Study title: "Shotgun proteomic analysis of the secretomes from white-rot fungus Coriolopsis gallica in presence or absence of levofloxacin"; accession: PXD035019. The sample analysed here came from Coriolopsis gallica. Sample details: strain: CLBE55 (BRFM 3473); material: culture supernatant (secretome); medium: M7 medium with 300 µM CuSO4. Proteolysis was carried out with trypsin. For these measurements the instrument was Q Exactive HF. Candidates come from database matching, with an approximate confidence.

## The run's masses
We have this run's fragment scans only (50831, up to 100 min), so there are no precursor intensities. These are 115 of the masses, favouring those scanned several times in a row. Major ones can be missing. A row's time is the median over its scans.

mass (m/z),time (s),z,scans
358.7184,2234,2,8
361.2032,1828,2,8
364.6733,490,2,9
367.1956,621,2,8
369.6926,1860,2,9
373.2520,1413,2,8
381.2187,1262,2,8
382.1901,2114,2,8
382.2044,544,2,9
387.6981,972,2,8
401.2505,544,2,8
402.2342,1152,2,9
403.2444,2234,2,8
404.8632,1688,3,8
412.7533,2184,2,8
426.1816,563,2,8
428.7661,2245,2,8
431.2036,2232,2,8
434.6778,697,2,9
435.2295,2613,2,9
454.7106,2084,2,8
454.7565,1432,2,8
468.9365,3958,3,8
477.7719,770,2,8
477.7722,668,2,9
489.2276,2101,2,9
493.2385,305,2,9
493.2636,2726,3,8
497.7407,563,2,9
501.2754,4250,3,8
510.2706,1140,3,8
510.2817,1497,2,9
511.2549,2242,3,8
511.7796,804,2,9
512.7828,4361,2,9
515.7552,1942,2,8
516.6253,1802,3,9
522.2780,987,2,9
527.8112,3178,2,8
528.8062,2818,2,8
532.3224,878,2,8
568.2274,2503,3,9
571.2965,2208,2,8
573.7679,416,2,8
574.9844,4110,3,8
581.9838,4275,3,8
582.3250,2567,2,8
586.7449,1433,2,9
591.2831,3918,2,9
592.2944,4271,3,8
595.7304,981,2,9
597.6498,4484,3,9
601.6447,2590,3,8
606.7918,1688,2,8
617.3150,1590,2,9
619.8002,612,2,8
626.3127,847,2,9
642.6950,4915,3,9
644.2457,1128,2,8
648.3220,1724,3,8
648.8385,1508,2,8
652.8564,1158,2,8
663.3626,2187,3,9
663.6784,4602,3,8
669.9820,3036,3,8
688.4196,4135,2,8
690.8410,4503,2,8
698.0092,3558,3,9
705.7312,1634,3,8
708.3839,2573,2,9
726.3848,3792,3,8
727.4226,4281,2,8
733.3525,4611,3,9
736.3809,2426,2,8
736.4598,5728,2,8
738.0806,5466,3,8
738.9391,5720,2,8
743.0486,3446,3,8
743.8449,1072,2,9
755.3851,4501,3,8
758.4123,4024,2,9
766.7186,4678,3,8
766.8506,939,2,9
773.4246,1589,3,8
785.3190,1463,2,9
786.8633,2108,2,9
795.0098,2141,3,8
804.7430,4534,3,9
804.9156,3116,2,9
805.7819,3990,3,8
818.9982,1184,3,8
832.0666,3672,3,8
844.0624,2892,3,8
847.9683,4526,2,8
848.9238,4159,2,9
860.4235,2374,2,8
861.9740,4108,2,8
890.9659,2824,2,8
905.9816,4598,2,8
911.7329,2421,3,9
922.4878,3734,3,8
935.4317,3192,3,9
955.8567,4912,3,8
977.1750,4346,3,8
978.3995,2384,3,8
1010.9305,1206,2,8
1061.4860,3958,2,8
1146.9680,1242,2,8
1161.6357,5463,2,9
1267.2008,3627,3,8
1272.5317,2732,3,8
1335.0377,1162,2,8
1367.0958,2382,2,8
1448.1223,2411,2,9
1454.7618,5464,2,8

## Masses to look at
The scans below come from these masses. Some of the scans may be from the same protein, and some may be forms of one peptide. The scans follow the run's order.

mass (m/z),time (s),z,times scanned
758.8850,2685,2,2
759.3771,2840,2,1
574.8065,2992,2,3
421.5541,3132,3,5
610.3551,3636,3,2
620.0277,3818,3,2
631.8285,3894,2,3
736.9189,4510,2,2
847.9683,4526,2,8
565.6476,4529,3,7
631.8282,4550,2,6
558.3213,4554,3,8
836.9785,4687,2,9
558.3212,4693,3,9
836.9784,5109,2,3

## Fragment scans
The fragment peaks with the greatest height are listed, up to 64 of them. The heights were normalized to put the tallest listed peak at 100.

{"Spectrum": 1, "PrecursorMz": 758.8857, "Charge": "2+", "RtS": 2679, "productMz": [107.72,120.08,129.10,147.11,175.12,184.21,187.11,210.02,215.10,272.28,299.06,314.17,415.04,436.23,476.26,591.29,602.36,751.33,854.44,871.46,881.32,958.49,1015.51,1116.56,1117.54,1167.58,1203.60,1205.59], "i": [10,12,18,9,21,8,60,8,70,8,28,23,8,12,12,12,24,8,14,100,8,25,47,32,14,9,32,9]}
Marked peaks:
  175.12 y1 +R
  602.36 y5
  871.46 y8 +PGD
  436.23 y8^2
  958.49 y9 +S
  1015.51 y10 +G
  1116.56 y11 +T
  1203.60 y12 +S
  215.10 b2 +DV
  314.17 b3 +V
  854.44 y8-17
  187.11 a2
First choice: DVVSTGSPGDNVTIR, probability 99%
Source protein: a variant or close relative of laccase (lcc1, A0A1X9J0N4, Coriolopsis gallica)

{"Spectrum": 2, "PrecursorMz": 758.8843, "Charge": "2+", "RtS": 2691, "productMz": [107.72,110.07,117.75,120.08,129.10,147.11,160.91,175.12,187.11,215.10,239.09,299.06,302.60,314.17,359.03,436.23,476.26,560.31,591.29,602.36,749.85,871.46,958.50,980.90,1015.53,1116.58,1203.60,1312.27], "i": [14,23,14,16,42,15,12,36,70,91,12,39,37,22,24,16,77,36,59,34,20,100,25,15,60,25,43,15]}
Same precursor as scan 1 and at about the same time. Recurring here: that scan's y1, y5, y8, y8^2, y9, y10, y11 and y12.
Marked peaks:
  175.12 y1 +R
  602.36 y5
  871.46 y8 +PGD
  436.23 y8^2
  958.50 y9 +S
  1015.53 y10 +G
  1116.58 y11 +T
  1203.60 y12 +S
  215.10 b2 +DV
  314.17 b3 +V
  187.11 a2
First choice: DVVSTGSPGDNVTIR, probability 99%
Source protein: a variant or close relative of laccase (lcc1, A0A1X9J0N4, Coriolopsis gallica)

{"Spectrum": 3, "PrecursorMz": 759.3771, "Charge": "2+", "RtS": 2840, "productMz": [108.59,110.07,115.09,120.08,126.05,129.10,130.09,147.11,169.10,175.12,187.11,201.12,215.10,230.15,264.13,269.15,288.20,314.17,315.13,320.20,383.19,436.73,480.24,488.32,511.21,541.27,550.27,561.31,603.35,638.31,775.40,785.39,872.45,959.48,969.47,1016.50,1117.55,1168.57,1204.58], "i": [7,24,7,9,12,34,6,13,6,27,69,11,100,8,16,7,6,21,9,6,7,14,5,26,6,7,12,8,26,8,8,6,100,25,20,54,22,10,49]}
Relative to scan 1, the neutral mass is about 0.98 Da heavier. Recurring here: scan 1's b2, b3 and y1. Shifted by that mass, divided by the ion's charge: that scan's y5 to 603.35, y8 to 872.45, y8^2 to 436.73, y9 to 959.48, y10 to 1016.50.
Marked peaks:
  175.12 y1 +R
  288.20 y2 +I
  488.32 y4 +VT
  603.35 y5 +N(deam)
  775.40 y7 +GD
  872.45 y8 +P
  436.73 y8^2
  959.48 y9 +S
  480.24 y9^2
  1016.50 y10 +G
  1117.55 y11 +T
  1204.58 y12 +S
  215.10 b2 +DV
  314.17 b3 +V
  550.27 y11-18^2
  383.19 b4-18
  541.27 b6-18
  187.11 a2
  201.12 internal VT
First choice: DVVSTGSPGDN(deam)VTIR, probability 99%
Source protein: a variant or close relative of laccase (lcc1, A0A1X9J0N4, Coriolopsis gallica)

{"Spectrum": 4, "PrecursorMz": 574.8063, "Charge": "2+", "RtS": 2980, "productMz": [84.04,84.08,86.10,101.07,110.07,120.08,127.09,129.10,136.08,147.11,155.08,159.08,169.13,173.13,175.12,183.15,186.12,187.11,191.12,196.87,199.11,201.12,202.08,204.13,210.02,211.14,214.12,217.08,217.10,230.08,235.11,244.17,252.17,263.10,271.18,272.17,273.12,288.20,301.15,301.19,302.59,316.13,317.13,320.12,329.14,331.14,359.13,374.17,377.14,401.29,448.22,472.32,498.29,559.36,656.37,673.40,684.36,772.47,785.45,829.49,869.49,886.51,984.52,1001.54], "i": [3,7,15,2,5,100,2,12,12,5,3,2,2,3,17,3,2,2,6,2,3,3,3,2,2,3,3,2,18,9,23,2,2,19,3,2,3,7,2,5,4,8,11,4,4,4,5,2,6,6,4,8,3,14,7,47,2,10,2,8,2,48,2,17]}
Marked peaks:
  175.12 y1 +R
  288.20 y2 +L
  401.29 y3 +I
  472.32 y4 +A
  559.36 y5 +S
  673.40 y6 +N
  772.47 y7 +V
  829.49 y8 +G
  886.51 y9 +G
  1001.54 y10 +D
  263.10 b2 +FD
  320.12 b3 +G
  377.14 b4 +G
  271.18 y2-17
  656.37 y6-17
  869.49 y9-17
  359.13 b4-18
  235.11 a2
  159.08 internal SA
  186.12 internal VN-28
  202.08 internal NS
  214.12 internal VN
  230.08 internal DGG
  273.12 internal NSA
  301.15 internal VNS
  329.14 internal DGGV
  86.10 Imm-L/I
  120.08 Imm-F
First choice: FDGGVNSAILR, probability 99%
Source protein: a variant or close relative of laccase (lcc1, A0A1X9J0N4, Coriolopsis gallica)

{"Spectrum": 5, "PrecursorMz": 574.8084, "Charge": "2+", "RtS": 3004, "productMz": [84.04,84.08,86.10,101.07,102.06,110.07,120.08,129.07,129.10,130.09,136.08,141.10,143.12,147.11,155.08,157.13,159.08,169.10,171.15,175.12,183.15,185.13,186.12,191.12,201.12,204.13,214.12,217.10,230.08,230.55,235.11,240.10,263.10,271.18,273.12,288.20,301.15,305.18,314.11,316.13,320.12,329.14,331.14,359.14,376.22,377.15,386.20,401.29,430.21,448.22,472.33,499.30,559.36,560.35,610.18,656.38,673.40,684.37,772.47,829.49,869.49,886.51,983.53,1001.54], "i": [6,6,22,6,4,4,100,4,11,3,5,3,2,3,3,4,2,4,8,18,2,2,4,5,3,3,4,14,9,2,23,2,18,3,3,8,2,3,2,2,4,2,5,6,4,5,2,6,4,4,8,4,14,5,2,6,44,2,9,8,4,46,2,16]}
Same precursor as scan 4 and at about the same time. Recurring here: that scan's y3, y4, y5, y6, y7, y8, y9 and y10.
Marked peaks:
  175.12 y1 +R
  288.20 y2 +L
  401.29 y3 +I
  472.33 y4 +A
  559.36 y5 +S
  673.40 y6 +N
  772.47 y7 +V
  829.49 y8 +G
  886.51 y9 +G
  1001.54 y10 +D
  263.10 b2 +FD
  320.12 b3 +G
  377.15 b4 +G
  271.18 y2-17
  656.38 y6-17
  869.49 y9-17
  983.53 y10-18
  359.14 b4-18
  235.11 a2
  157.13 internal AI-28
  159.08 internal SA
  185.13 internal AI
  186.12 internal VN-28
  214.12 internal VN
  230.08 internal DGG
  273.12 internal NSA
  301.15 internal VNS
  329.14 internal DGGV
  386.20 internal NSAI
  86.10 Imm-L/I
  120.08 Imm-F
First choice: FDGGVNSAILR, probability 99%
Source protein: a variant or close relative of laccase (lcc1, A0A1X9J0N4, Coriolopsis gallica)

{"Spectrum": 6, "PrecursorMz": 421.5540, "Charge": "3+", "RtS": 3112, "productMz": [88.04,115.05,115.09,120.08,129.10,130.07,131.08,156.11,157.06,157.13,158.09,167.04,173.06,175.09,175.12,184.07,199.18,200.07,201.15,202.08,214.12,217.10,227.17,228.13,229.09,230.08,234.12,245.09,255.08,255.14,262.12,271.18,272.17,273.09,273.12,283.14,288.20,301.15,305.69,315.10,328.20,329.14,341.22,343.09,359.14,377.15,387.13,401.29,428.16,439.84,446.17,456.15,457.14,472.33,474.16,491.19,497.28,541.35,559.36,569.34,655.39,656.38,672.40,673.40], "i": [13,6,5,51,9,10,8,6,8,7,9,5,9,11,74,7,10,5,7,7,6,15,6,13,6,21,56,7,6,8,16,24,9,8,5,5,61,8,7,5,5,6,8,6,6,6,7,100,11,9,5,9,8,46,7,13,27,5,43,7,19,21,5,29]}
Against scan 5, the neutral mass is about 114.04 Da heavier. The peaks in common include scan 5's y1, y2, y3, y4, y5 and y6. Moved by the same mass: scan 5's b2 to 377.15 (b3 here), b4 to 491.19 (b5 here).
Marked peaks:
  175.12 y1 +R
  288.20 y2 +L
  401.29 y3 +I
  201.15 y3^2
  472.33 y4 +A
  559.36 y5 +S
  673.40 y6 +N
  262.12 b2 +NF
  377.15 b3 +D
  491.19 b5 +GG
  158.09 y1-17
  271.18 y2-17
  541.35 y5-18
  655.39 y6-18
  328.20 y6-18^2
  245.09 b2-17
  359.14 b3-18
  474.16 b5-17
  234.12 a2
  115.05 internal GG
  173.06 internal DG
  184.07 internal NS-18
  199.18 internal IL-28
  202.08 internal NS
  214.12 internal VN
  227.17 internal IL
  230.08 internal DGG
  273.12 internal NSA
  283.14 internal VNS-18
  301.15 internal VNS
  329.14 internal DGGV
  88.04 Imm-D
  120.08 Imm-F
First choice: NFDGGVNSAILR, probability 99%
Source protein: a variant or close relative of laccase (lcc1, A0A1X9J0N4, Coriolopsis gallica)

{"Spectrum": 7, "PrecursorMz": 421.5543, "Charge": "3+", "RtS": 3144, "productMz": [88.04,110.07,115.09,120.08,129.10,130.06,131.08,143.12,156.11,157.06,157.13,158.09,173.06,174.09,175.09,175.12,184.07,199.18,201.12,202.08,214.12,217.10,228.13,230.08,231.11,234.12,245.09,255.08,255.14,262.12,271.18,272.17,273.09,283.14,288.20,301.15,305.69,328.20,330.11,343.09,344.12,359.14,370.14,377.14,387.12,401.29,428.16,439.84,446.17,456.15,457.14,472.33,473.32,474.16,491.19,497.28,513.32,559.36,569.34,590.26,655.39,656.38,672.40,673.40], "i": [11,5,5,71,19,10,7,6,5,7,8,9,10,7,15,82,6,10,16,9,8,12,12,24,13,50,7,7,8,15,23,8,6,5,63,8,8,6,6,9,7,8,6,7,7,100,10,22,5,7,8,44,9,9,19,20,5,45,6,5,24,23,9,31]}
The same precursor as scan 6. The peaks in common include that scan's b3, b5, y1, y2, y3, y4, y5 and y6.
Marked peaks:
  175.12 y1 +R
  288.20 y2 +L
  401.29 y3 +I
  472.33 y4 +A
  559.36 y5 +S
  673.40 y6 +N
  262.12 b2 +NF
  377.14 b3 +D
  491.19 b5 +GG
  590.26 b6 +V
  158.09 y1-17
  271.18 y2-17
  655.39 y6-18
  328.20 y6-18^2
  245.09 b2-17
  359.14 b3-18
  474.16 b5-17
  234.12 a2
  173.06 internal DG
  174.09 internal NS-28
  184.07 internal NS-18
  202.08 internal NS
  214.12 internal VN
  230.08 internal DGG
  283.14 internal VNS-18
  301.15 internal VNS
  88.04 Imm-D
  120.08 Imm-F
  473.32 y4 iso1
First choice: NFDGGVNSAILR, probability 99%
Source protein: a variant or close relative of laccase (lcc1, A0A1X9J0N4, Coriolopsis gallica)

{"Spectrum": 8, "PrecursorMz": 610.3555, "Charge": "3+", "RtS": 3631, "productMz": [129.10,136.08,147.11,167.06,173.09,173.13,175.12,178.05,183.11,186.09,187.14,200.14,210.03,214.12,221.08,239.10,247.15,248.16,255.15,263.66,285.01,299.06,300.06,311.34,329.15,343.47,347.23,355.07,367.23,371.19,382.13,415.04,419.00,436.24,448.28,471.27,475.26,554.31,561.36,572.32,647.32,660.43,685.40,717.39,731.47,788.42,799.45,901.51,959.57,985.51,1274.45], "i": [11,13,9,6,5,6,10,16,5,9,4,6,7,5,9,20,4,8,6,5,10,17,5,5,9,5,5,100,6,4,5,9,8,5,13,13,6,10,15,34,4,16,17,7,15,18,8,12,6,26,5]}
Marked peaks:
  147.11 y1 +K
  248.16 y2 +T
  347.23 y3 +V
  448.28 y4 +T
  561.36 y5 +I
  660.43 y6 +V
  731.47 y7 +A
  959.57 y9 +DL
  471.27 b4
  572.32 b5 +T
  685.40 b6 +L
  799.45 b7 +N
  985.51 b9 +AD
  129.10 y1-18
  554.31 b5-18
First choice: RSINTLNADLAVITVTK, probability 99%
Source protein: a variant or close relative of laccase (lcc1, A0A1X9J0N4, Coriolopsis gallica)

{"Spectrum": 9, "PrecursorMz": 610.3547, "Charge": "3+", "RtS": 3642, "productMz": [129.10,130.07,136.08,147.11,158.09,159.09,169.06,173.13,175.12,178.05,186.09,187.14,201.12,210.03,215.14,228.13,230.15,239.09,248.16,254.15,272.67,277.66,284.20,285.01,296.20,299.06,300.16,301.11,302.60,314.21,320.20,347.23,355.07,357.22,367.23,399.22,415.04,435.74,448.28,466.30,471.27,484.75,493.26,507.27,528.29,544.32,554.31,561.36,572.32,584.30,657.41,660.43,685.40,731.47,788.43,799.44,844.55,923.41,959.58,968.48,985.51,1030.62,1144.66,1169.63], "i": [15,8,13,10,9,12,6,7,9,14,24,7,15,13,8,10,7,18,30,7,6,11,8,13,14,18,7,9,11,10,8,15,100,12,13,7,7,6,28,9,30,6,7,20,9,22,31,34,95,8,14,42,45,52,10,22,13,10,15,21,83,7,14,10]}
Same precursor as scan 8 and at about the same time. Shared peaks include scan 8's y1, y2, y3, y4, y5, y6, y7 and y9.
Marked peaks:
  147.11 y1 +K
  248.16 y2 +T
  347.23 y3 +V
  448.28 y4 +T
  561.36 y5 +I
  660.43 y6 +V
  731.47 y7 +A
  844.55 y8 +L
  959.58 y9 +D
  1030.62 y10 +A
  1144.66 y11 +N
  357.22 b3 +RSI
  471.27 b4 +N
  572.32 b5 +T
  685.40 b6 +L
  799.44 b7 +N
  435.74 b8^2 +A
  985.51 b9 +D
  493.26 b9^2
  1169.63 b11 +LA
  129.10 y1-18
  230.15 y2-18
  554.31 b5-18
  277.66 b5-18^2
  968.48 b9-17
  544.32 a5
  657.41 a6
  158.09 internal NA-28
  173.13 internal SI-28
  186.09 internal NA
  187.14 internal TL-28
  201.12 internal SI
  215.14 internal TL
  228.13 internal IN
  284.20 internal LAV
  296.20 internal VIT-18
  300.16 internal ADL
  301.11 internal NAD
  314.21 internal VIT
  399.22 internal DLAV
First choice: RSINTLNADLAVITVTK, probability 99%
Source protein: a variant or close relative of laccase (lcc1, A0A1X9J0N4, Coriolopsis gallica)

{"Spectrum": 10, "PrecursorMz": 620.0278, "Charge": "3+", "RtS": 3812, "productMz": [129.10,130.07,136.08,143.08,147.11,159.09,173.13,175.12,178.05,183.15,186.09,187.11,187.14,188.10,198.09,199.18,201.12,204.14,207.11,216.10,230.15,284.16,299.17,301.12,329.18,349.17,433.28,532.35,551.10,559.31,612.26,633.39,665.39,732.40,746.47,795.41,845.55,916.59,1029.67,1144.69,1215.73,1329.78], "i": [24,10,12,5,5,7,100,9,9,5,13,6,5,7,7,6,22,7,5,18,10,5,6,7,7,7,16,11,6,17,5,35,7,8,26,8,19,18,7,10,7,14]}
Marked peaks:
  147.11 y1 +K
  204.14 y2 +G
  433.28 y4 +TK
  532.35 y5 +V
  633.39 y6 +T
  746.47 y7 +I
  845.55 y8 +V
  916.59 y9 +A
  1029.67 y10 +L
  1144.69 y11 +D
  1215.73 y12 +A
  1329.78 y13 +N
  665.39 y13^2
  201.12 b2 +SI
  129.10 y1-18
  187.11 y2-17
  173.13 a2
  186.09 internal NA
  188.10 internal NT-28
  198.09 internal NT-18
  216.10 internal NT
  230.15 internal TK
  299.17 internal LNA
  301.12 internal NAD
  329.18 internal INT
First choice: SINTLNADLAVITVTKGK, probability 99%
Source protein: a variant or close relative of laccase (lcc1, A0A1X9J0N4, Coriolopsis gallica)

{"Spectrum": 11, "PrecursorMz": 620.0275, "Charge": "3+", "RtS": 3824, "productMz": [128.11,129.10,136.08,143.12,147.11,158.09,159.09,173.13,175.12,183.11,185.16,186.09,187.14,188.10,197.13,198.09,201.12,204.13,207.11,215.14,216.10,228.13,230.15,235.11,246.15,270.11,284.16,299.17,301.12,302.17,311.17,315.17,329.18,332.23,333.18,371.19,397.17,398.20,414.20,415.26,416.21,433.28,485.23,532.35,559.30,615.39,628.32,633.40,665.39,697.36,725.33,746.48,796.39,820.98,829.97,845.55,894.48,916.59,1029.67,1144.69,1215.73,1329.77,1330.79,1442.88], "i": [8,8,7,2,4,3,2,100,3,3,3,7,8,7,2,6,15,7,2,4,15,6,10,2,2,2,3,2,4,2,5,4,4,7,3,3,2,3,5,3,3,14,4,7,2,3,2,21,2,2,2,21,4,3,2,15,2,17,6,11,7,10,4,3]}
The same precursor as scan 10 and at about the same time. Recurring here: scan 10's y7, y8, y9, y10, y11, y12, y13 and y13^2.
Marked peaks:
  147.11 y1 +K
  204.13 y2 +G
  332.23 y3 +K
  433.28 y4 +T
  532.35 y5 +V
  633.40 y6 +T
  746.48 y7 +I
  845.55 y8 +V
  916.59 y9 +A
  1029.67 y10 +L
  1144.69 y11 +D
  1215.73 y12 +A
  1329.77 y13 +N
  665.39 y13^2
  201.12 b2 +SI
  315.17 b3 +N
  416.21 b4 +T
  129.10 y1-18
  615.39 y6-18
  183.11 b2-18
  398.20 b4-18
  173.13 a2
  158.09 internal NA-28
  186.09 internal NA
  187.14 internal TL-28
  188.10 internal NT-28
  197.13 internal TL-18
  198.09 internal NT-18
  215.14 internal TL
  216.10 internal NT
  228.13 internal IN
  230.15 internal TK
  284.16 internal TVT-18
  299.17 internal LNA
  301.12 internal NAD
  302.17 internal TVT
  311.17 internal INT-18
  329.18 internal INT
  371.19 internal ADLA
  414.20 internal LNAD
  415.26 internal ITVT
First choice: SINTLNADLAVITVTKGK, probability 99%
Source protein: a variant or close relative of laccase (lcc1, A0A1X9J0N4, Coriolopsis gallica)

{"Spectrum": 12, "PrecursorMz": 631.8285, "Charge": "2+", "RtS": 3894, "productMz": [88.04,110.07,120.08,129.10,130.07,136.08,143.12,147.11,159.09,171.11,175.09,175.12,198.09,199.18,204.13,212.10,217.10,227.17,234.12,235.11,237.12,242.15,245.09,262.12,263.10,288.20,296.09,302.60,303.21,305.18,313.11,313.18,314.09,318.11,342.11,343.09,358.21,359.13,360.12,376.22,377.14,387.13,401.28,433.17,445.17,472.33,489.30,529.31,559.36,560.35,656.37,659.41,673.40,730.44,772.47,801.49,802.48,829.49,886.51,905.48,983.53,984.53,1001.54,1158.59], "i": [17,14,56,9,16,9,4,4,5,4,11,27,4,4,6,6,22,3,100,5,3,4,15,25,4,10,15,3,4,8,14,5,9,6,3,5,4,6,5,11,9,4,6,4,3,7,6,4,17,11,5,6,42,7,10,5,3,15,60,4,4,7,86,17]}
The same neutral mass as scan 7, in a different charge state, but 12 min later. The peaks in common include scan 7's b2, b3, y1, y2, y3, y4, y5 and y6.
Marked peaks:
  175.12 y1 +R
  288.20 y2 +L
  401.28 y3 +I
  472.33 y4 +A
  559.36 y5 +S
  673.40 y6 +N
  772.47 y7 +V
  829.49 y8 +G
  886.51 y9 +G
  1001.54 y10 +D
  262.12 b2 +NF
  377.14 b3 +D
  656.37 y6-17
  983.53 y10-18
  245.09 b2-17
  359.13 b3-18
  360.12 b3-17
  234.12 a2
  199.18 internal IL-28
  227.17 internal IL
  235.11 internal FD-28
  263.10 internal FD
  88.04 Imm-D
  120.08 Imm-F
First choice: NFDGGVNSAILR, probability 99%
Source protein: a variant or close relative of laccase (lcc1, A0A1X9J0N4, Coriolopsis gallica)

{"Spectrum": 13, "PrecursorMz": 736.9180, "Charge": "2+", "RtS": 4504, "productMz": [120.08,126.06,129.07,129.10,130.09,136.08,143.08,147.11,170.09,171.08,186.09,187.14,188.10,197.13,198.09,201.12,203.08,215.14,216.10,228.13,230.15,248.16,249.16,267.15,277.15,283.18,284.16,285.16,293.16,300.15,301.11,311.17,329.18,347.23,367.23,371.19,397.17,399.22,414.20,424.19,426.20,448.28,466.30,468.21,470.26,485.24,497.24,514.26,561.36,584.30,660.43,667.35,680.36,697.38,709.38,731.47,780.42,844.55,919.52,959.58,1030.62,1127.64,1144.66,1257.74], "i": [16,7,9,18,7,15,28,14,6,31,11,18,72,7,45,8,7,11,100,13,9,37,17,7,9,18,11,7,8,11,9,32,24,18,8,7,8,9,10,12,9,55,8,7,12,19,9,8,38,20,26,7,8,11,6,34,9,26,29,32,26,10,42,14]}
Against scan 9, the neutral mass is about 356.22 Da lighter. Recurring here: scan 9's y4, y5, y6, y7, y8, y9, y10 and y11. Moved by the same mass: that scan's b5 to 216.10 (b2 here), b6 to 329.18 (b3 here).
Marked peaks:
  147.11 y1 +K
  248.16 y2 +T
  347.23 y3 +V
  448.28 y4 +T
  561.36 y5 +I
  660.43 y6 +V
  731.47 y7 +A
  844.55 y8 +L
  959.58 y9 +D
  1030.62 y10 +A
  1144.66 y11 +N
  1257.74 y12 +L
  216.10 b2 +NT
  329.18 b3 +L
  514.26 b5 +NA
  129.10 y1-18
  130.09 y1-17
  230.15 y2-18
  1127.64 y11-17
  198.09 b2-18
  311.17 b3-18
  426.20 b4-17
  497.24 b5-17
  188.10 a2
  186.09 internal NA
  187.14 internal TL-28
  197.13 internal TL-18
  201.12 internal TV
  215.14 internal TL
  228.13 internal LN
  300.15 internal ADL
  301.11 internal NAD
  371.19 internal ADLA
  399.22 internal DLAV
  414.20 internal LNAD
First choice: NTLNADLAVITVTK, probability 99%
Source protein: a variant or close relative of laccase (lcc1, A0A1X9J0N4, Coriolopsis gallica)

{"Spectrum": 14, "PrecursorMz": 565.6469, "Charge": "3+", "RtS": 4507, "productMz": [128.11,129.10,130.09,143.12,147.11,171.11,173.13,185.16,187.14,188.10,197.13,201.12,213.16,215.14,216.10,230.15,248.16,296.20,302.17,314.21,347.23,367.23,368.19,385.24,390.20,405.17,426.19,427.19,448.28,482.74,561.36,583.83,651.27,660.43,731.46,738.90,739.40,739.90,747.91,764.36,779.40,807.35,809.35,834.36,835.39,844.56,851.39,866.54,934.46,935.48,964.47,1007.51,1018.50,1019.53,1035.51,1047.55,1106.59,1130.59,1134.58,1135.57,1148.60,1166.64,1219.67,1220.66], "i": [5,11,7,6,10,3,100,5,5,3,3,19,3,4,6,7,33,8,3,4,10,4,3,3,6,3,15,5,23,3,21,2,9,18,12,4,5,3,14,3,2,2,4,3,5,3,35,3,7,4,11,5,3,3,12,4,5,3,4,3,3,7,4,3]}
Against scan 9, the neutral mass is about 134.12 Da lighter. The peaks in common include scan 9's y1, y2, y3, y4, y5, y6, y7 and y8. Shifted by that mass: that scan's b9 to 851.39 (b8 here), b11 to 1035.51 (b10 here).
Marked peaks:
  147.11 y1 +K
  248.16 y2 +T
  347.23 y3 +V
  448.28 y4 +T
  561.36 y5 +I
  660.43 y6 +V
  731.46 y7 +A
  844.56 y8 +L
  1166.64 y11 +NAD(na)
  583.83 y11^2
  747.91 y14^2 +NTL
  201.12 b2 +SI
  851.39 b8
  964.47 b9 +L
  1035.51 b10 +A
  1134.58 b11 +V
  129.10 y1-18
  130.09 y1-17
  230.15 y2-18
  738.90 y14-18^2
  739.40 y14-17^2
  834.36 b8-17
  173.13 a2
  1007.51 a10
  1106.59 a11
  143.12 internal AV-28
  171.11 internal AV
  185.16 internal VI-28
  187.14 internal TL-28
  188.10 internal NT-28
  197.13 internal TL-18
  213.16 internal VI
  215.14 internal TL
  216.10 internal NT
  296.20 internal VIT-18
  302.17 internal TVT
  314.21 internal VIT
  385.24 internal AVIT
  739.90 y14-17^2 iso1
  1135.57 b11 iso1
First choice: SINTLNADLAVITVTK with a sodium ion in place of a proton (+21.982 Da); the site is not settled, probability 90%
Source protein: a variant or close relative of laccase (lcc1, A0A1X9J0N4, Coriolopsis gallica)

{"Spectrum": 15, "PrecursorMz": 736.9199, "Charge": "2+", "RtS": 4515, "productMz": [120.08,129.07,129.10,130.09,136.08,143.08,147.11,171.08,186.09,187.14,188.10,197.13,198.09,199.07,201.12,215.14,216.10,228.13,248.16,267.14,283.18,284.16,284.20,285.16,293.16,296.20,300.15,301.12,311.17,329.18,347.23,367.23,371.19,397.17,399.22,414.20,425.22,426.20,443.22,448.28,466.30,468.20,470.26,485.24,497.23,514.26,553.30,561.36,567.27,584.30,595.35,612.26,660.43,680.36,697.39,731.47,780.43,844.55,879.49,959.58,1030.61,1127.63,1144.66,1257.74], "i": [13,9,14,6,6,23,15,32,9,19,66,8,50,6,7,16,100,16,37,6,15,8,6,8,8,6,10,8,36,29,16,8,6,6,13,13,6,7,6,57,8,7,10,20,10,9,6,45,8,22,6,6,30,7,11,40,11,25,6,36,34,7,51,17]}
Same precursor as scan 13 and at about the same time. The peaks in common include scan 13's y5, y6, y7, y8, y9, y10, y11 and y12.
Marked peaks:
  147.11 y1 +K
  248.16 y2 +T
  347.23 y3 +V
  448.28 y4 +T
  561.36 y5 +I
  660.43 y6 +V
  731.47 y7 +A
  844.55 y8 +L
  959.58 y9 +D
  1030.61 y10 +A
  1144.66 y11 +N
  1257.74 y12 +L
  216.10 b2 +NT
  329.18 b3 +L
  443.22 b4 +N
  514.26 b5 +A
  129.10 y1-18
  130.09 y1-17
  1127.63 y11-17
  198.09 b2-18
  199.07 b2-17
  311.17 b3-18
  425.22 b4-18
  426.20 b4-17
  497.23 b5-17
  612.26 b6-17
  188.10 a2
  186.09 internal NA
  187.14 internal TL-28
  197.13 internal TL-18
  201.12 internal TV
  215.14 internal TL
  228.13 internal LN
  284.20 internal LAV
  300.15 internal ADL
  301.12 internal NAD
  371.19 internal ADLA
  399.22 internal DLAV
  414.20 internal LNAD
First choice: NTLNADLAVITVTK, probability 99%
Source protein: a variant or close relative of laccase (lcc1, A0A1X9J0N4, Coriolopsis gallica)

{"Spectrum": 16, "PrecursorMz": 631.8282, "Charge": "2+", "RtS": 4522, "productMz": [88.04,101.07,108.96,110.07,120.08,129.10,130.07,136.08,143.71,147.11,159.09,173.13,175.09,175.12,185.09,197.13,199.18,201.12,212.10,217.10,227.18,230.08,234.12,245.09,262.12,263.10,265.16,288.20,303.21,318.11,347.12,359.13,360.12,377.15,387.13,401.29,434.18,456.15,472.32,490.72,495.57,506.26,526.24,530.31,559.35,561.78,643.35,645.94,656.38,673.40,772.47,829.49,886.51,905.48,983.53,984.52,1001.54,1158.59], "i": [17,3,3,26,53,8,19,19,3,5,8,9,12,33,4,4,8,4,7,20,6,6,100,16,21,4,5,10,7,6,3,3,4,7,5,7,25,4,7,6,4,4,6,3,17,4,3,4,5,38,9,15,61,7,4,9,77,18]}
Same precursor as scan 12, but 10 min later. Recurring here: that scan's y3, y4, y5, y6, y7, y8, y9 and y10.
Marked peaks:
  175.12 y1 +R
  288.20 y2 +L
  401.29 y3 +I
  472.32 y4 +A
  559.35 y5 +S
  673.40 y6 +N
  772.47 y7 +V
  829.49 y8 +G
  886.51 y9 +G
  1001.54 y10 +D
  262.12 b2 +NF
  377.15 b3 +D
  656.38 y6-17
  983.53 y10-18
  984.52 y10-17
  245.09 b2-17
  359.13 b3-18
  360.12 b3-17
  234.12 a2
  199.18 internal IL-28
  227.18 internal IL
  230.08 internal DGG
  263.10 internal FD
  88.04 Imm-D
  120.08 Imm-F
First choice: NFDGGVNSAILR, probability 99%
Source protein: a variant or close relative of laccase (lcc1, A0A1X9J0N4, Coriolopsis gallica)

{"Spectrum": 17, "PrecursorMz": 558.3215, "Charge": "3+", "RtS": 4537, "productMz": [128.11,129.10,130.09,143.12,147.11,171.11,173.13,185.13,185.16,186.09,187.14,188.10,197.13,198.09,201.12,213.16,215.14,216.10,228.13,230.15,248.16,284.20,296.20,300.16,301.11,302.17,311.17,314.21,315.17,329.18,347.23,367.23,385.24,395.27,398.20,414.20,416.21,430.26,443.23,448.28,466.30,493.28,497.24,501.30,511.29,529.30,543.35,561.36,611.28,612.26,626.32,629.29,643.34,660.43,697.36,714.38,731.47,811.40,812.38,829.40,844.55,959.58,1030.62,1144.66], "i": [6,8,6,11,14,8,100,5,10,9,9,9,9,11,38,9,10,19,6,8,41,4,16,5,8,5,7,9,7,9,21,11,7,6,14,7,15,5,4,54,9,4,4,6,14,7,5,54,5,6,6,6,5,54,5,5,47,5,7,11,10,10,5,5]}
Compared with scan 14, this peptide measures about 21.98 Da lighter. Shared peaks include scan 14's y1, y2, y3, y4, y5, y6, y7 and y8. Moved by the same mass: scan 14's b8 to 829.40, y11 to 1144.66.
Marked peaks:
  147.11 y1 +K
  248.16 y2 +T
  347.23 y3 +V
  448.28 y4 +T
  561.36 y5 +I
  660.43 y6 +V
  731.47 y7 +A
  844.55 y8 +L
  959.58 y9 +D
  1030.62 y10 +A
  1144.66 y11 +N
  201.12 b2 +SI
  315.17 b3 +N
  416.21 b4 +T
  529.30 b5 +L
  643.34 b6 +N
  714.38 b7 +A
  829.40 b8 +D
  129.10 y1-18
  130.09 y1-17
  230.15 y2-18
  430.26 y4-18
  543.35 y5-18
  398.20 b4-18
  511.29 b5-18
  811.40 b8-18
  812.38 b8-17
  173.13 a2
  501.30 a5
  143.12 internal AV-28
  171.11 internal AV
  185.13 internal LA
  185.16 internal VI-28
  186.09 internal NA
  187.14 internal TL-28
  188.10 internal NT-28
  197.13 internal TL-18
  198.09 internal NT-18
  213.16 internal VI
  215.14 internal TL
  216.10 internal NT
  228.13 internal IN
  284.20 internal LAV
  296.20 internal VIT-18
  300.16 internal ADL
  301.11 internal NAD
  302.17 internal TVT
  311.17 internal INT-18
  314.21 internal VIT
  329.18 internal INT
  385.24 internal AVIT
  414.20 internal LNAD
  443.23 internal NTLN
First choice: SINTLNADLAVITVTK, probability 99%
Source protein: a variant or close relative of laccase (lcc1, A0A1X9J0N4, Coriolopsis gallica)

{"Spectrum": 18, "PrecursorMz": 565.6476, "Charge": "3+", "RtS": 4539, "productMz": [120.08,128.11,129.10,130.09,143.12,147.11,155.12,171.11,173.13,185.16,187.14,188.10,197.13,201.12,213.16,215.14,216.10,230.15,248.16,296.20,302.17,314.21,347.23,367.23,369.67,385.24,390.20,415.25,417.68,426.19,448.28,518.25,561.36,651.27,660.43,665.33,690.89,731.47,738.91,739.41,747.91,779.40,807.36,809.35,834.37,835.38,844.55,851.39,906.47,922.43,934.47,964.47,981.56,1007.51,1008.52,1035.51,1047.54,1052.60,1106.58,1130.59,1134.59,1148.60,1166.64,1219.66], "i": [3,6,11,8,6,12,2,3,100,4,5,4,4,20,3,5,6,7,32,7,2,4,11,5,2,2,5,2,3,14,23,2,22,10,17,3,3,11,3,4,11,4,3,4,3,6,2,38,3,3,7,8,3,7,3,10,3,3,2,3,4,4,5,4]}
The same precursor as scan 14. Recurring here: that scan's y3, y4, y5, y6, y7, y8, y11 and y14^2.
Marked peaks:
  147.11 y1 +K
  248.16 y2 +T
  347.23 y3 +V
  448.28 y4 +T
  561.36 y5 +I
  660.43 y6 +V
  731.47 y7 +A
  844.55 y8 +L
  981.56 y9 +D(na)
  1052.60 y10 +A
  1166.64 y11 +N
  690.89 y13^2 +TL
  747.91 y14^2 +N
  201.12 b2 +SI
  851.39 b8
  964.47 b9 +L
  1035.51 b10 +A
  129.10 y1-18
  130.09 y1-17
  230.15 y2-18
  738.91 y14-18^2
  173.13 a2
  1007.51 a10
  143.12 internal AV-28
  171.11 internal AV
  185.16 internal VI-28
  187.14 internal TL-28
  188.10 internal NT-28
  197.13 internal TL-18
  213.16 internal VI
  215.14 internal TL
  216.10 internal NT
  296.20 internal VIT-18
  302.17 internal TVT
  314.21 internal VIT
  385.24 internal AVIT
  415.25 internal ITVT
  739.41 y14-18^2 iso1
  1008.52 a10 iso1
First choice: SINTLNADLAVITVTK, carrying a sodium ion in place of a proton (+21.982 Da) at an undetermined site, probability 90%
Source protein: a variant or close relative of laccase (lcc1, A0A1X9J0N4, Coriolopsis gallica)

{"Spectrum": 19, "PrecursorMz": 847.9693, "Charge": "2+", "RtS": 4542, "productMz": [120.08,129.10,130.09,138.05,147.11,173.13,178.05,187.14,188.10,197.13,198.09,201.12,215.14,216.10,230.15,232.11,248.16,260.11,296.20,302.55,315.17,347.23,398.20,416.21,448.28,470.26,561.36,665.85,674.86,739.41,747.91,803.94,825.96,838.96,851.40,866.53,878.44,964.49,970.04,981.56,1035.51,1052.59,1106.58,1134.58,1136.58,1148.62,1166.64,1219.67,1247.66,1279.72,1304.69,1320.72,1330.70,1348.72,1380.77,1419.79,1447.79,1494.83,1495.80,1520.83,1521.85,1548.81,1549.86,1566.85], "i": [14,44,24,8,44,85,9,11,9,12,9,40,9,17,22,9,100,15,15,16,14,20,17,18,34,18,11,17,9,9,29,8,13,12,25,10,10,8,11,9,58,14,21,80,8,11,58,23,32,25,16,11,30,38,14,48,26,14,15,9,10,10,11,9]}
Same neutral mass as scan 18, in a different charge state and at about the same time. Recurring here: scan 18's y2, y3, y4, y5, y9, y10, y11 and y14^2.
Marked peaks:
  147.11 y1 +K
  248.16 y2 +T
  347.23 y3 +V
  448.28 y4 +T
  561.36 y5 +I
  981.56 y9
  1052.59 y10 +A
  1166.64 y11 +N
  1279.72 y12 +L
  1380.77 y13 +T
  1494.83 y14 +N
  747.91 y14^2
  201.12 b2 +SI
  315.17 b3 +N
  416.21 b4 +T
  851.40 b8
  1035.51 b10 +LA
  1134.58 b11 +V
  1247.66 b12 +I
  1348.72 b13 +T
  1447.79 b14 +V
  1548.81 b15 +T
  129.10 y1-18
  130.09 y1-17
  230.15 y2-18
  1148.62 y11-18
  739.41 y14-17^2
  398.20 b4-18
  1330.70 b13-18
  173.13 a2
  1106.58 a11
  1219.67 a12
  1320.72 a13
  1419.79 a14
  1520.83 a15
  838.96 parent-18^2
  187.14 internal TL-28
  188.10 internal NT-28
  197.13 internal TL-18
  198.09 internal NT-18
  215.14 internal TL
  216.10 internal NT
  1521.85 a15 iso1
First choice: SINTLNADLAVITVTK + a sodium ion in place of a proton (+21.982 Da) (site open), probability 90%
Source protein: a variant or close relative of laccase (lcc1, A0A1X9J0N4, Coriolopsis gallica)

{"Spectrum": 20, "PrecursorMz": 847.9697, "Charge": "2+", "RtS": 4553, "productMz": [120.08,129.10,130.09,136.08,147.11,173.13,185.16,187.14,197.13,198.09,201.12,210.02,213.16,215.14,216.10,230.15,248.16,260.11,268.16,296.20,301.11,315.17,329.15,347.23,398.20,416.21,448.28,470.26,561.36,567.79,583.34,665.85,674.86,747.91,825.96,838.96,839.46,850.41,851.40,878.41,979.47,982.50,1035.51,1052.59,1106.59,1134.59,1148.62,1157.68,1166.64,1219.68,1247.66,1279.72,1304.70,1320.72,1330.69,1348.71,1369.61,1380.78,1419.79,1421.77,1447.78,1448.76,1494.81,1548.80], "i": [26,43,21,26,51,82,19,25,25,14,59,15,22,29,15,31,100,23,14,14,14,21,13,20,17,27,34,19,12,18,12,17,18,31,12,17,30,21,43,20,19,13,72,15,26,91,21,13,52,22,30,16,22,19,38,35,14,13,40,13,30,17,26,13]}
The same precursor as scan 19 and at about the same time. Shared peaks include scan 19's y4, y5, y10, y11, y12, y13, y14 and y14^2.
Marked peaks:
  147.11 y1 +K
  248.16 y2 +T
  347.23 y3 +V
  448.28 y4 +T
  561.36 y5 +I
  1052.59 y10
  1166.64 y11 +N
  1279.72 y12 +L
  1380.78 y13 +T
  1494.81 y14 +N
  747.91 y14^2
  201.12 b2 +SI
  315.17 b3 +N
  416.21 b4 +T
  1035.51 b10
  1134.59 b11 +V
  1247.66 b12 +I
  1348.71 b13 +T
  1447.78 b14 +V
  129.10 y1-18
  130.09 y1-17
  230.15 y2-18
  1148.62 y11-18
  398.20 b4-18
  1330.69 b13-18
  173.13 a2
  1106.59 a11
  1219.68 a12
  1320.72 a13
  1419.79 a14
  838.96 parent-18^2
  839.46 parent-17^2
  185.16 internal VI-28
  187.14 internal TL-28
  197.13 internal TL-18
  198.09 internal NT-18
  213.16 internal VI
  215.14 internal TL
  216.10 internal NT
  1448.76 b14 iso1
First choice: SINTLNADLAVITVTK with a sodium ion in place of a proton (+21.982 Da) (unlocalised), probability 90%
Source protein: a variant or close relative of laccase (lcc1, A0A1X9J0N4, Coriolopsis gallica)

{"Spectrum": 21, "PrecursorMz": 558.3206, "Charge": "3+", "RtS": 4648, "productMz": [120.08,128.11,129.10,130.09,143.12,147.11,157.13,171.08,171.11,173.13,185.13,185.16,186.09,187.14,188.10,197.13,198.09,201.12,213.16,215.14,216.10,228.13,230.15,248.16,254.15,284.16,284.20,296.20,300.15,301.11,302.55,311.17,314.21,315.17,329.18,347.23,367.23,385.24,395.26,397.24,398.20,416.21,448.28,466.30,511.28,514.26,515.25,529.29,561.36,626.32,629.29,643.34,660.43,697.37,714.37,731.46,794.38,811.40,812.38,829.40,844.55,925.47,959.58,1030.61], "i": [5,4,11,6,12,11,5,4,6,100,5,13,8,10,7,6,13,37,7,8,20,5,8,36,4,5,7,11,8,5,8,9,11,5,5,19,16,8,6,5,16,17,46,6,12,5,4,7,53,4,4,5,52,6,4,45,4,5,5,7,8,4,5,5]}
The same precursor as scan 17, but 2 min later. The peaks in common include scan 17's y3, y4, y5, y6, y7, y8, y9 and y10.
Marked peaks:
  147.11 y1 +K
  248.16 y2 +T
  347.23 y3 +V
  448.28 y4 +T
  561.36 y5 +I
  660.43 y6 +V
  731.46 y7 +A
  844.55 y8 +L
  959.58 y9 +D
  1030.61 y10 +A
  201.12 b2 +SI
  315.17 b3 +N
  416.21 b4 +T
  529.29 b5 +L
  643.34 b6 +N
  714.37 b7 +A
  829.40 b8 +D
  129.10 y1-18
  130.09 y1-17
  230.15 y2-18
  398.20 b4-18
  511.28 b5-18
  812.38 b8-17
  173.13 a2
  143.12 internal AV-28
  157.13 internal LA-28
  171.11 internal AV
  185.13 internal LA
  185.16 internal VI-28
  186.09 internal NA
  187.14 internal TL-28
  188.10 internal NT-28
  197.13 internal TL-18
  198.09 internal NT-18
  213.16 internal VI
  215.14 internal TL
  216.10 internal NT
  228.13 internal IN
  284.20 internal LAV
  296.20 internal VIT-18
  300.15 internal ADL
  301.11 internal NAD
  311.17 internal INT-18
  314.21 internal VIT
  329.18 internal INT
  385.24 internal AVIT
First choice: SINTLNADLAVITVTK, probability 99%
Source protein: a variant or close relative of laccase (lcc1, A0A1X9J0N4, Coriolopsis gallica)

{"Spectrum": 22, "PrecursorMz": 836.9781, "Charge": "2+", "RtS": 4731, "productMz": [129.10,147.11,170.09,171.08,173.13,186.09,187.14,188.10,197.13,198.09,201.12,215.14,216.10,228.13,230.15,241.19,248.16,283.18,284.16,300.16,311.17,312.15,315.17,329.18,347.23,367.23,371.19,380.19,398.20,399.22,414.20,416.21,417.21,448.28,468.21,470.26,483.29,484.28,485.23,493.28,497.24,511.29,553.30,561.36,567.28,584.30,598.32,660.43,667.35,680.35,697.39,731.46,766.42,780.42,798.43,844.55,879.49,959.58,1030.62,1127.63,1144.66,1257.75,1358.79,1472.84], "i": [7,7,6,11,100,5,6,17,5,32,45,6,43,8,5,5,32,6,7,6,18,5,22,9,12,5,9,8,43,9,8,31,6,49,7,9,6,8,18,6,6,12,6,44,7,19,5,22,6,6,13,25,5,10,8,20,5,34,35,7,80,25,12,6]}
The same neutral mass as scan 17, at another charge, but 3 min later. The peaks in common include scan 17's y4, y5, y6, y7, y8, y9, y10 and y11.
Marked peaks:
  147.11 y1 +K
  248.16 y2 +T
  347.23 y3 +V
  448.28 y4 +T
  561.36 y5 +I
  660.43 y6 +V
  731.46 y7 +A
  844.55 y8 +L
  959.58 y9 +D
  1030.62 y10 +A
  1144.66 y11 +N
  1257.75 y12 +L
  1358.79 y13 +T
  1472.84 y14 +N
  201.12 b2 +SI
  315.17 b3 +N
  416.21 b4 +T
  129.10 y1-18
  230.15 y2-18
  1127.63 y11-17
  398.20 b4-18
  511.29 b5-18
  173.13 a2
  186.09 internal NA
  187.14 internal TL-28
  188.10 internal NT-28
  197.13 internal TL-18
  198.09 internal NT-18
  215.14 internal TL
  216.10 internal NT
  228.13 internal IN
  300.16 internal ADL
  311.17 internal INT-18
  329.18 internal INT
  371.19 internal ADLA
  399.22 internal DLAV
  414.20 internal LNAD
  417.21 b4 iso1
First choice: SINTLNADLAVITVTK, probability 99%
Source protein: a variant or close relative of laccase (lcc1, A0A1X9J0N4, Coriolopsis gallica)

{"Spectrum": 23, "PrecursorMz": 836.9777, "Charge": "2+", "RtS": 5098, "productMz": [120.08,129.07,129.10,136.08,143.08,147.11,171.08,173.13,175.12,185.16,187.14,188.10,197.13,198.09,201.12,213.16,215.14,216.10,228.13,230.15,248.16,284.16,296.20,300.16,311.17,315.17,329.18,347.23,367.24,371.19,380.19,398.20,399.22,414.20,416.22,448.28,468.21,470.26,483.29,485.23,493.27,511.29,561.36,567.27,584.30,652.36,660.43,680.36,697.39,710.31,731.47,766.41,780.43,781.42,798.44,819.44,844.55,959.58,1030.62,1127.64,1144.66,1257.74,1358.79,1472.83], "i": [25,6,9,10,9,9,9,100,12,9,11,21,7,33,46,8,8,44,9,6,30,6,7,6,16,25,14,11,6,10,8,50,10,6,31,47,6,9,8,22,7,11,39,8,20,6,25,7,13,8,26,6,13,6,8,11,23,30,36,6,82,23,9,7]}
The same precursor as scan 22, but 6 min later. Shared peaks include scan 22's y7, y8, y9, y10, y11, y12, y13 and y14.
Marked peaks:
  147.11 y1 +K
  248.16 y2 +T
  347.23 y3 +V
  448.28 y4 +T
  561.36 y5 +I
  660.43 y6 +V
  731.47 y7 +A
  844.55 y8 +L
  959.58 y9 +D
  1030.62 y10 +A
  1144.66 y11 +N
  1257.74 y12 +L
  1358.79 y13 +T
  1472.83 y14 +N
  201.12 b2 +SI
  315.17 b3 +N
  416.22 b4 +T
  129.10 y1-18
  230.15 y2-18
  1127.64 y11-17
  398.20 b4-18
  511.29 b5-18
  173.13 a2
  185.16 internal VI-28
  187.14 internal TL-28
  188.10 internal NT-28
  197.13 internal TL-18
  198.09 internal NT-18
  213.16 internal VI
  215.14 internal TL
  216.10 internal NT
  228.13 internal IN
  300.16 internal ADL
  311.17 internal INT-18
  329.18 internal INT
  371.19 internal ADLA
  399.22 internal DLAV
  414.20 internal LNAD
First choice: SINTLNADLAVITVTK, probability 99%
Source protein: a variant or close relative of laccase (lcc1, A0A1X9J0N4, Coriolopsis gallica)

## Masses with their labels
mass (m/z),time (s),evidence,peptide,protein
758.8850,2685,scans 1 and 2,DVVSTGSPGDNVTIR,a variant or close relative of lcc1
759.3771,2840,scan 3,DVVSTGSPGDN(deam)VTIR,a variant or close relative of lcc1
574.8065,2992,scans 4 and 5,FDGGVNSAILR,a variant or close relative of lcc1
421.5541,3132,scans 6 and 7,NFDGGVNSAILR,a variant or close relative of lcc1
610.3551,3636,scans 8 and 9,RSINTLNADLAVITVTK,a variant or close relative of lcc1
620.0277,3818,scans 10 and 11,SINTLNADLAVITVTKGK,a variant or close relative of lcc1
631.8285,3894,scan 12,NFDGGVNSAILR,a variant or close relative of lcc1
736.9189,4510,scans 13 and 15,NTLNADLAVITVTK,a variant or close relative of lcc1
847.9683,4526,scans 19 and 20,SINTLNADLAVITVTK with a sodium ion in place of a proton (+21.982 Da) (unlocalised),a variant or close relative of lcc1
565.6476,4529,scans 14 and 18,"SINTLNADLAVITVTK plus a sodium ion in place of a proton (+21.982 Da), site not determined",a variant or close relative of lcc1
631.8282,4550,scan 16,NFDGGVNSAILR,a variant or close relative of lcc1
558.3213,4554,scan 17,SINTLNADLAVITVTK,a variant or close relative of lcc1
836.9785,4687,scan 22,SINTLNADLAVITVTK,a variant or close relative of lcc1
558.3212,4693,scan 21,SINTLNADLAVITVTK,a variant or close relative of lcc1
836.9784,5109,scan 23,SINTLNADLAVITVTK,a variant or close relative of lcc1

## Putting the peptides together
- Scans 1, 2, 3, 4, 5, 6, 7, 8, 9, 10, 11, 12, 13, 14, 15, 16, 17, 18, 19, 20, 21, 22 and 23: 7 peptides of laccase (lcc1, A0A1X9J0N4, Coriolopsis gallica) or of its close relatives.